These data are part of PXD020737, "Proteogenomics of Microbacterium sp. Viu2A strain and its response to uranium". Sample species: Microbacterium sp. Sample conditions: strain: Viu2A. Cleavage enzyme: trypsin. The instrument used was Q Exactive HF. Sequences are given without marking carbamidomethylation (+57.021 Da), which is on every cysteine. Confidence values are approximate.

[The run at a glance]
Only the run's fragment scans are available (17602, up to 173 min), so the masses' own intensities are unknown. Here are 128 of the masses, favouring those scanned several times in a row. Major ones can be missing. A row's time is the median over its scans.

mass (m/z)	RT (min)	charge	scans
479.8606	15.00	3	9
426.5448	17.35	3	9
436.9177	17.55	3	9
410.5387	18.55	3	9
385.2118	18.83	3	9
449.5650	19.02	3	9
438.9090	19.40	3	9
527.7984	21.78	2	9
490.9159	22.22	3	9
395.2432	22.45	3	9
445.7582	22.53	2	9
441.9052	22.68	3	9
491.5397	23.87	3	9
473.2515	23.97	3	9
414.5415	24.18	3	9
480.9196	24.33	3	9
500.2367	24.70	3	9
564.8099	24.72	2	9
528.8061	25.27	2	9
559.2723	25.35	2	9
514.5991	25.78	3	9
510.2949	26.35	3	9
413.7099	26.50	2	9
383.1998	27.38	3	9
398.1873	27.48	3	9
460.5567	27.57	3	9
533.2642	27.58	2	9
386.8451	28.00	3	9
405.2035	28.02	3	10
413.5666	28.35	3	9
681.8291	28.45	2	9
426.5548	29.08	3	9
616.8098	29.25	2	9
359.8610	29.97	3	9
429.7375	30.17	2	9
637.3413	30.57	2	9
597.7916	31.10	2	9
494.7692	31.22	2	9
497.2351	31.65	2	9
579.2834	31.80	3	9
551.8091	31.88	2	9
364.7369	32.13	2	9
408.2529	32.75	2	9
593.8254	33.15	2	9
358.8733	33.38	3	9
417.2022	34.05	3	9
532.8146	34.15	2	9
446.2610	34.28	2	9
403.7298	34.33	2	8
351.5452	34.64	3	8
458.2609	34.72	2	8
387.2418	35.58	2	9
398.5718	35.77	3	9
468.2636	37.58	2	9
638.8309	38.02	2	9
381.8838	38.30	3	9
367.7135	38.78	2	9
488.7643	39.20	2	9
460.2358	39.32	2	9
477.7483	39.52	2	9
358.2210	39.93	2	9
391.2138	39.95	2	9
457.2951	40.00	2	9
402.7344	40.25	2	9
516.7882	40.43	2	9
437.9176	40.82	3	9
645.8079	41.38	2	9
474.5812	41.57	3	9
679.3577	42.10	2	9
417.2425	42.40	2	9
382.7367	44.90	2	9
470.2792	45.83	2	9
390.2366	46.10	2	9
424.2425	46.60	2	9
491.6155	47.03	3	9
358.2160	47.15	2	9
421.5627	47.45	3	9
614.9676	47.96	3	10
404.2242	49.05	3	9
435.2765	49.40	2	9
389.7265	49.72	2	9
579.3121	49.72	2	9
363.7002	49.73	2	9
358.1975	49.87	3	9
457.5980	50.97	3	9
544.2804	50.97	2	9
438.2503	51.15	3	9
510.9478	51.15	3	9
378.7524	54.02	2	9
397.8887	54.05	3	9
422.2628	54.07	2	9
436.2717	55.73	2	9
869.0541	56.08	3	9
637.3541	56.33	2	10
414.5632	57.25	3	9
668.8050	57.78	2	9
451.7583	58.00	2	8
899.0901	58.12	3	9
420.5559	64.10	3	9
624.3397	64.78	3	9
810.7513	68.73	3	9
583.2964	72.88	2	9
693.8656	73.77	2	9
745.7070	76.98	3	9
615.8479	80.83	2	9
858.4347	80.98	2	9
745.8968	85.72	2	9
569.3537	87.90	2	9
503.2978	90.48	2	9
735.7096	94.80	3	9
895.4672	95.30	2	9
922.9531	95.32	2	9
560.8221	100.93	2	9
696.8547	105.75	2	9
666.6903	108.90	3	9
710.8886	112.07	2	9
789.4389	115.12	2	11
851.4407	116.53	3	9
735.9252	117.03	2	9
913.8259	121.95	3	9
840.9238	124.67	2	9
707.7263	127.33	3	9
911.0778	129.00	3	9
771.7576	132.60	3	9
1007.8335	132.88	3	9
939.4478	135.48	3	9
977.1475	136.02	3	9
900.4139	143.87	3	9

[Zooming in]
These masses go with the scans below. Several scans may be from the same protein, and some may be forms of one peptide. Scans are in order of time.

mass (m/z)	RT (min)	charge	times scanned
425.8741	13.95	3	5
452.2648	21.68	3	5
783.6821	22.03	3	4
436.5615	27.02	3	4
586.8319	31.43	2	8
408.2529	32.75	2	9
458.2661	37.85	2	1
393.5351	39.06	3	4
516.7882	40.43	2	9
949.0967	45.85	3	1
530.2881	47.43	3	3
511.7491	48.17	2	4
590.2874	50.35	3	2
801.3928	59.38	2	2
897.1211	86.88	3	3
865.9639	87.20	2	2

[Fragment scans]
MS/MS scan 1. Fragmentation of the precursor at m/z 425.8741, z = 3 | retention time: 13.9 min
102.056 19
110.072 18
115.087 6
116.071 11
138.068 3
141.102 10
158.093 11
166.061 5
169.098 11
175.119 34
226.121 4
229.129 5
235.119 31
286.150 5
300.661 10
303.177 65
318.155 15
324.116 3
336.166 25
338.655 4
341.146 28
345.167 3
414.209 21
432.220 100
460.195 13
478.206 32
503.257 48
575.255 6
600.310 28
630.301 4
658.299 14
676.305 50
Labelled peaks: 102.056 Imm-E | 110.072 Imm-H | 141.102 internal-PA-CO | 158.093 y1-NH3 | 169.098 internal-PA | 175.119 y1 | 229.129 y2-NH3 | 235.119 internal-PH | 286.150 y3-NH3 | 300.661 y6++ | 303.177 y3 | 318.155 b3-H2O | 336.166 b3 | 338.655 b6++ | 341.146 internal-PQD | 414.209 y4-H2O | 432.220 y4 | 478.206 internal-HPQD | 503.257 y5 | 575.255 internal-PHPQD | 600.310 y6 | 658.299 b6-H2O | 676.305 b6
Leading candidate: TPHPQDPAEGAR
Est. probability: 0.99

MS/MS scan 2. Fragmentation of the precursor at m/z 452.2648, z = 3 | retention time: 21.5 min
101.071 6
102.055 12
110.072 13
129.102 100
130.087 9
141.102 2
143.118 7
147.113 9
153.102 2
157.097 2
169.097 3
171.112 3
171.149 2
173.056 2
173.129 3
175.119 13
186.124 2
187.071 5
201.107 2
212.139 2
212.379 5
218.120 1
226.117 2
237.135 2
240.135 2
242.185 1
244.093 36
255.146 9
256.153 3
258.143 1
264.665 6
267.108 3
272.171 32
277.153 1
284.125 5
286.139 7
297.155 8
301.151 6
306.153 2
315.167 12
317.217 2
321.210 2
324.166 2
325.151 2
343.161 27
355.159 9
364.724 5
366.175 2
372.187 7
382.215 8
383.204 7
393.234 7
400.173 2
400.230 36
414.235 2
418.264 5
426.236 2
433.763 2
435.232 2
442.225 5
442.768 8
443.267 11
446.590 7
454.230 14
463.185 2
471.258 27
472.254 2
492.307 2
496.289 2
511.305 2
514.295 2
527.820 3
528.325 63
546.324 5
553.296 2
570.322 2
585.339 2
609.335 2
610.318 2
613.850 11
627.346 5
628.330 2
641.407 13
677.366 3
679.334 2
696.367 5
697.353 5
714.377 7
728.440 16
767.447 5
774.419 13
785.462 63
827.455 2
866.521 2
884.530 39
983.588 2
Labelled peaks: 101.071 Imm-Q | 129.102 internal-VG-CO | 143.118 internal-AV-CO | 157.097 internal-VG | 169.097 b2-NH3 | 171.112 internal-AV | 173.056 internal-GD | 175.119 y1 | 186.124 b2 | 187.071 internal-DA | 226.117 internal-QP | 240.135 internal-GSI-H2O | 242.185 internal-IK | 244.093 internal-GDA | 255.146 y2-NH3 | 256.153 y4-NH3++ | 258.143 internal-GSI | 264.665 y4++ | 272.171 y2 | 277.153 b6-NH3++ | 284.125 b3-NH3 | 286.139 internal-DAV | 301.151 b3 | 321.210 y5++ | 343.161 internal-GDAV | 355.159 b4-NH3 | 364.724 y6++ | 372.187 b4 | 383.204 y3-NH3 | 393.234 y7++ | 400.230 y3 | 414.235 b9++ | 433.763 y8-H2O++ | 442.768 y8++ | 446.590 parent-NH3+++ | 454.230 b5-NH3 | 471.258 b5 | 492.307 y9++ | 527.820 y10++ | 528.325 y4 | 553.296 b6-NH3 | 570.322 b6 | 585.339 y11++ | 609.335 b7-H2O | 610.318 b7-NH3 | 613.850 y12++ | 627.346 b7 | 641.407 y5 | 696.367 b8-H2O | 697.353 b8-NH3 | 714.377 b8 | 728.440 y6 | 767.447 y7-H2O | 785.462 y7 | 827.455 b9 | 866.521 y8-H2O | 884.530 y8 | 983.588 y9
Leading candidate: KGDAVVGSIKQPR
Est. probability: 0.99
Looks chimeric with: KSVHEPMQTGIK [z=3] - 147.113 y1 | 317.217 y3 | 418.264 y4 | 546.324 y5 | 677.366 y6 | 774.419 y7

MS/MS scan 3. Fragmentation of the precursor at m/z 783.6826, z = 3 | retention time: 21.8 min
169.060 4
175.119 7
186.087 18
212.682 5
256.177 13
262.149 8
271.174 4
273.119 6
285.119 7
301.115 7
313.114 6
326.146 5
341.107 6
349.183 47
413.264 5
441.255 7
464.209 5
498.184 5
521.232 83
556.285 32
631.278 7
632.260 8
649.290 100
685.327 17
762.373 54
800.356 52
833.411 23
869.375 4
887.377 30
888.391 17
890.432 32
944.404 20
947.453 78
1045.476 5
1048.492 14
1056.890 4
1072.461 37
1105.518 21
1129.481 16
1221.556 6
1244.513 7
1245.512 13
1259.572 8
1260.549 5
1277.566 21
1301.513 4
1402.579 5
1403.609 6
Labelled peaks: 175.119 y1 | 186.087 internal-GQ | 256.177 b2 | 262.149 y2 | 273.119 internal-SGQ | 301.115 internal-QGD | 349.183 y3 | 413.264 a5 | 441.255 b5 | 464.209 y4 | 521.232 y5 | 556.285 b6 | 631.278 y6-H2O | 632.260 y6-NH3 | 649.290 y6 | 685.327 b7 | 762.373 y7 | 800.356 b8 | 833.411 y8 | 869.375 b9-H2O | 887.377 b9 | 890.432 y9 | 944.404 b10 | 947.453 y10 | 1048.492 y11 | 1072.461 b11 | 1105.518 y12 | 1129.481 b12 | 1244.513 b13 | 1259.572 y14-H2O | 1260.549 y14-NH3 | 1277.566 y14 | 1402.579 b15
Leading candidate: RVGGADEDSGQGDGTGGAIQGDSSR
Est. probability: 0.99

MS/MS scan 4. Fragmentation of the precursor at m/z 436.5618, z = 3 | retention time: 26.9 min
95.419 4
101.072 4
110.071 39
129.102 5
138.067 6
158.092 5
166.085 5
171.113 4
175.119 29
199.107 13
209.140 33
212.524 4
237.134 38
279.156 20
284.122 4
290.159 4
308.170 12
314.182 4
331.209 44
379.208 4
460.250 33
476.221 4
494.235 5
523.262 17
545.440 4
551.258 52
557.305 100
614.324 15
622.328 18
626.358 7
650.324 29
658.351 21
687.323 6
Labelled peaks: 110.071 Imm-H | 158.092 y1-NH3 | 171.113 internal-VA | 175.119 y1 | 199.107 internal-TP | 209.140 a2 | 237.134 b2 | 279.156 y5++ | 284.122 internal-PEG | 290.159 b3-H2O | 308.170 b3 | 314.182 y3-NH3 | 331.209 y3 | 379.208 b4 | 460.250 y4 | 476.221 b5-H2O | 494.235 b5 | 523.262 a6 | 551.258 b6 | 557.305 y5 | 622.328 a7 | 650.324 b7 | 658.351 y6
Leading candidate: HVAADGVTPEGVR
Est. probability: 0.99

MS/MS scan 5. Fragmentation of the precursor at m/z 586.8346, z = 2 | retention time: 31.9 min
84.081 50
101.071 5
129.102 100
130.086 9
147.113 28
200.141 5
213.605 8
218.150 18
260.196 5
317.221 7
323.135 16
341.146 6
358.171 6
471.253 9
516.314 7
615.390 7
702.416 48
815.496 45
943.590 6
Labelled peaks: 84.081 Imm-K-NH3 | 101.071 Imm-Q | 129.102 y1-H2O | 130.086 y1-NH3 | 147.113 y1 | 200.141 y2-H2O | 218.150 y2 | 317.221 y3 | 341.146 b3-NH3 | 358.171 b3 | 471.253 b4 | 516.314 y5 | 615.390 y6 | 702.416 y7 | 815.496 y8 | 943.590 y9
Leading candidate: DNKLSVAQVAK
Est. probability: 0.99

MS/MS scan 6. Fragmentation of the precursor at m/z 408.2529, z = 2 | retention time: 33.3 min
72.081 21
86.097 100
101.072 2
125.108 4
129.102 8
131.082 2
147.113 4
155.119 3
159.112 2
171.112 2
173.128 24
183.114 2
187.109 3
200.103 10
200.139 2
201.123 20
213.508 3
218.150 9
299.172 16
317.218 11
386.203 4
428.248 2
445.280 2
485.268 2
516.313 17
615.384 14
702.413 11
Against scan 5, this peptide measures about 357.16 Da lighter. Recurring here: scan 5's y1, y2, y3, y5, y6 and y7.
Labelled peaks: 72.081 Imm-V | 86.097 Imm-L/I | 101.072 Imm-Q | 129.102 y1-H2O | 147.113 y1 | 159.112 internal-SV-CO | 171.112 internal-VA | 173.128 a2 | 183.114 b2-H2O | 187.109 internal-SV | 200.103 internal-AQ | 200.139 y2-H2O | 201.123 b2 | 218.150 y2 | 299.172 internal-VAQ | 317.218 y3 | 386.203 internal-SVAQ | 428.248 y4-NH3 | 445.280 y4 | 516.313 y5 | 615.384 y6 | 702.413 y7
Leading candidate: LSVAQVAK
Est. probability: 0.99

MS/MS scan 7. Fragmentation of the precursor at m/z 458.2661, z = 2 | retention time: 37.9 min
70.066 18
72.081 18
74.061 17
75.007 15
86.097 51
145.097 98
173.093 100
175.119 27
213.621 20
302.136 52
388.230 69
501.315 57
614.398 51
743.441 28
Labelled peaks: 74.061 a1 | 86.097 Imm-L/I | 145.097 a2 | 173.093 b2 | 175.119 y1 | 302.136 b3 | 388.230 y4 | 501.315 y5 | 614.398 y6 | 743.441 y7
Leading candidate: TAELIAAAR
Est. probability: 0.99

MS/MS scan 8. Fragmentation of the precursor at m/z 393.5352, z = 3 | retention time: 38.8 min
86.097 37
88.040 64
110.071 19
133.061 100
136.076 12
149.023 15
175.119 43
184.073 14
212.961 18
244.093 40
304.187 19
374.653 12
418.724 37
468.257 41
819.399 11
Labelled peaks: 86.097 Imm-L/I | 88.040 a1 | 136.076 Imm-Y | 175.119 y1 | 244.093 b2 | 304.187 y4++ | 418.724 y6++ | 468.257 y7++
Leading candidate: DQVNDYLRR
Est. probability: 0.99

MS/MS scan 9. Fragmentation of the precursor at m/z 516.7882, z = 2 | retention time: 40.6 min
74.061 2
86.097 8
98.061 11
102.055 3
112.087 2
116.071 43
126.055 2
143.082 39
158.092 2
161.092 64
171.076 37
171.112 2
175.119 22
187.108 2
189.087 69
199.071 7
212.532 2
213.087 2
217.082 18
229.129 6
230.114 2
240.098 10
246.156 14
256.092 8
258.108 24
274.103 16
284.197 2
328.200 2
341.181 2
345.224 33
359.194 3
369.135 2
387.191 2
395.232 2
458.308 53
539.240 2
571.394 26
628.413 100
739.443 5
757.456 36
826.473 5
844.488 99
Labelled peaks: 74.061 Imm-T | 86.097 Imm-L/I | 102.055 Imm-E | 112.087 Imm-R-NH3 | 158.092 y1-NH3 | 161.092 a2 | 171.076 b2-H2O | 171.112 internal-GL | 175.119 y1 | 189.087 b2 | 199.071 internal-SE-H2O | 217.082 internal-SE | 229.129 y2-NH3 | 246.156 y2 | 256.092 internal-SEG-H2O | 258.108 b3-H2O | 274.103 internal-SEG | 284.197 internal-GLI | 328.200 y3-NH3 | 345.224 y3 | 458.308 y4 | 571.394 y5 | 628.413 y6 | 739.443 y7-H2O | 757.456 y7 | 826.473 y8-H2O | 844.488 y8
Leading candidate: STSEGLIVAR
Est. probability: 0.99

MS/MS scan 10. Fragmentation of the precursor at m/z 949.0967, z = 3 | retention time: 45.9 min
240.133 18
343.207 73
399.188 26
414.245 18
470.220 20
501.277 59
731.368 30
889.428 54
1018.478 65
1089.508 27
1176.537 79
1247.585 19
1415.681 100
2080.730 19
Labelled peaks: 240.133 internal-APA | 343.207 y3 | 399.188 internal-PTAE | 414.245 y4 | 470.220 internal-PTAEA | 501.277 y5 | 731.368 y7 | 889.428 y9 | 1018.478 y10 | 1089.508 y11 | 1176.537 y12 | 1247.585 y13 | 1415.681 y15
Leading candidate: SETQNDQSAPTAEAPAASAESATESAPAR
Est. probability: 0.90

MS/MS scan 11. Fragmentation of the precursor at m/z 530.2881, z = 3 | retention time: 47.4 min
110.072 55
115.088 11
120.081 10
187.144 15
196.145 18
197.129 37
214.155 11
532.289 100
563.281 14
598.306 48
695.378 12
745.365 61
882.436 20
Labelled peaks: 110.072 Imm-H | 120.081 Imm-F | 197.129 y3++ | 882.436 b8
Leading candidate: TTVWIHSGSNLVFK
Est. probability: 0.60
Lower-ranked matches: other [0.40]

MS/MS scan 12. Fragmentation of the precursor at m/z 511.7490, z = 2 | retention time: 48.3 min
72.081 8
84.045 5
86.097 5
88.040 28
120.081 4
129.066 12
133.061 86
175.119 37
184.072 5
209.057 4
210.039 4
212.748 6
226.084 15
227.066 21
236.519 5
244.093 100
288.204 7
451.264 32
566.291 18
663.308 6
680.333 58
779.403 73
Labelled peaks: 72.081 Imm-V | 84.045 Imm-Q-NH3 | 86.097 Imm-L/I | 88.040 a1 | 175.119 y1 | 226.084 b2-H2O | 227.066 b2-NH3 | 244.093 b2 | 288.204 y2 | 451.264 y3 | 566.291 y4 | 663.308 y5-NH3 | 680.333 y5 | 779.403 y6
Leading candidate: DQVNDYLR
Est. probability: 0.99

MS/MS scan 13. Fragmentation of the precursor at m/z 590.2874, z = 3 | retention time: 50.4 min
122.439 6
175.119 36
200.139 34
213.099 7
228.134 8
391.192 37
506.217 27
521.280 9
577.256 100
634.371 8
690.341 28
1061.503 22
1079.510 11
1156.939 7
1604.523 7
Labelled peaks: 175.119 y1 | 200.139 a2 | 228.134 b2 | 391.192 y3 | 506.217 y4 | 521.280 b5 | 577.256 y5 | 634.371 b6 | 690.341 y6 | 1061.503 b10-H2O | 1079.510 b10
Leading candidate: NIVHGINDDTIADTDR
Est. probability: 0.99

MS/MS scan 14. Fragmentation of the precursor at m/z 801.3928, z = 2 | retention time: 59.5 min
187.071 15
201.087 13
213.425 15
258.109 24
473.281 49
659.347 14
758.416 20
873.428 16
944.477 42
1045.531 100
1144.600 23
Labelled peaks: 187.071 internal-GE | 201.087 b2 | 258.109 internal-AGE | 473.281 y5 | 659.347 y7 | 758.416 y8 | 873.428 y9 | 944.477 y10 | 1045.531 y11 | 1144.600 y12
Leading candidate: EAAGEVTADVADGGLAR
Est. probability: 0.99

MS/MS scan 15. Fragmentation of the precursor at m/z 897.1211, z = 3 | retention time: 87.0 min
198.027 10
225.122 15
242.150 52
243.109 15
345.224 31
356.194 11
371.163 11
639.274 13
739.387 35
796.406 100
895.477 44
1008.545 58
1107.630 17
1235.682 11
Labelled peaks: 225.122 b2-NH3 | 242.150 b2 | 243.109 internal-QN | 345.224 y3 | 356.194 b3 | 639.274 b6-NH3 | 739.387 y7 | 796.406 y8 | 895.477 y9 | 1008.545 y10 | 1107.630 y11 | 1235.682 y12
Leading candidate: LQNDANQLWENQQVLVGHAADVAR
Est. probability: 0.90

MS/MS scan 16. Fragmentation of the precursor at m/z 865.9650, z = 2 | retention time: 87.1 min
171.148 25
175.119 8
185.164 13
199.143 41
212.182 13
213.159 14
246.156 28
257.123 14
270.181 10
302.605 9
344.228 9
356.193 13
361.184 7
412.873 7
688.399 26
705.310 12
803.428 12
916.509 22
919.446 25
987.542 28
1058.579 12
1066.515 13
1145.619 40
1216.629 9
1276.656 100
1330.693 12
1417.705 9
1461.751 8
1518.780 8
Labelled peaks: 175.119 y1 | 185.164 a2 | 213.159 b2 | 688.399 y6 | 803.428 y7 | 916.509 y8 | 987.542 y9 | 1058.579 y10 | 1145.619 y11 | 1216.629 y12 | 1330.693 y14 | 1417.705 y15 | 1518.780 y16
Leading candidate: VLTSGGASAAIDGIETLR
Est. probability: 0.99

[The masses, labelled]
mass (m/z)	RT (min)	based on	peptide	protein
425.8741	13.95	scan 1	TPHPQDPAEGAR	Uncharacterized protein (A0AAJ5VAC5)
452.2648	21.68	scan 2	KGDAVVGSIKQPR	rho
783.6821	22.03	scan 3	RVGGADEDSGQGDGTGGAIQGDSSR	Uncharacterized protein (A0AAJ5VAC5)
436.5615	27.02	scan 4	HVAADGVTPEGVR	nusA
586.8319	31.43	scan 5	DNKLSVAQVAK	tsf
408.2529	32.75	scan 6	LSVAQVAK	tsf
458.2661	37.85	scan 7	TAELIAAAR	dapB
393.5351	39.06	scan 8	DQVNDYLRR	Glyceraldehyde-3-phosphate dehydrogenase (A0AAD3ZZN4)
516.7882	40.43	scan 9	STSEGLIVAR	tsf
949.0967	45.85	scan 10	SETQNDQSAPTAEAPAASAESATESAPAR	rho
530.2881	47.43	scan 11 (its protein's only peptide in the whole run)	TTVWIHSGSNLVFK (uncertain)	DUF7882 domain-containing protein (A0A4Y4B6S2), if the peptide is right (rests on one peptide)
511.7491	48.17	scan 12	DQVNDYLR	Glyceraldehyde-3-phosphate dehydrogenase (A0AAD3ZZN4)
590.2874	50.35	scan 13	NIVHGINDDTIADTDR	Glyceraldehyde-3-phosphate dehydrogenase (A0AAD3ZZN4)
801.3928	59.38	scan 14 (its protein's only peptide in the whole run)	EAAGEVTADVADGGLAR	HAD family phosphatase (A0AAD3X0W6) (rests on one peptide)
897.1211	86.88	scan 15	LQNDANQLWENQQVLVGHAADVAR	DNA helicase (A0A4Y4B0K4)
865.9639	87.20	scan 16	VLTSGGASAAIDGIETLR	cutC

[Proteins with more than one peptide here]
- Scans 1 and 3: 2 peptides of Uncharacterized protein (PWF71_15030, A0AAJ5VAC5, Microbacterium maritypicum). These scans cover residues 8-44 of its 95 residues.
- Scans 2 and 10: 2 peptides of Transcription termination factor Rho (rho, A0A4Y4B8I8, Microbacterium maritypicum). These scans cover residues 5-33 and 292-304 of its 636 residues.
- Scans 5, 6 and 9: 3 peptides of Translation elongation factor Ts (tsf, A0ACD4B1G6, Microbacterium maritypicum). These scans cover residues 56-65 and 249-259 of its 275 residues.
- Scans 8, 12 and 13: 3 peptides of Glyceraldehyde-3-phosphate dehydrogenase (F6W70_04825, A0AAD3ZZN4, Microbacterium maritypicum). These scans cover residues 263-278 and 388-396 of its 482 residues.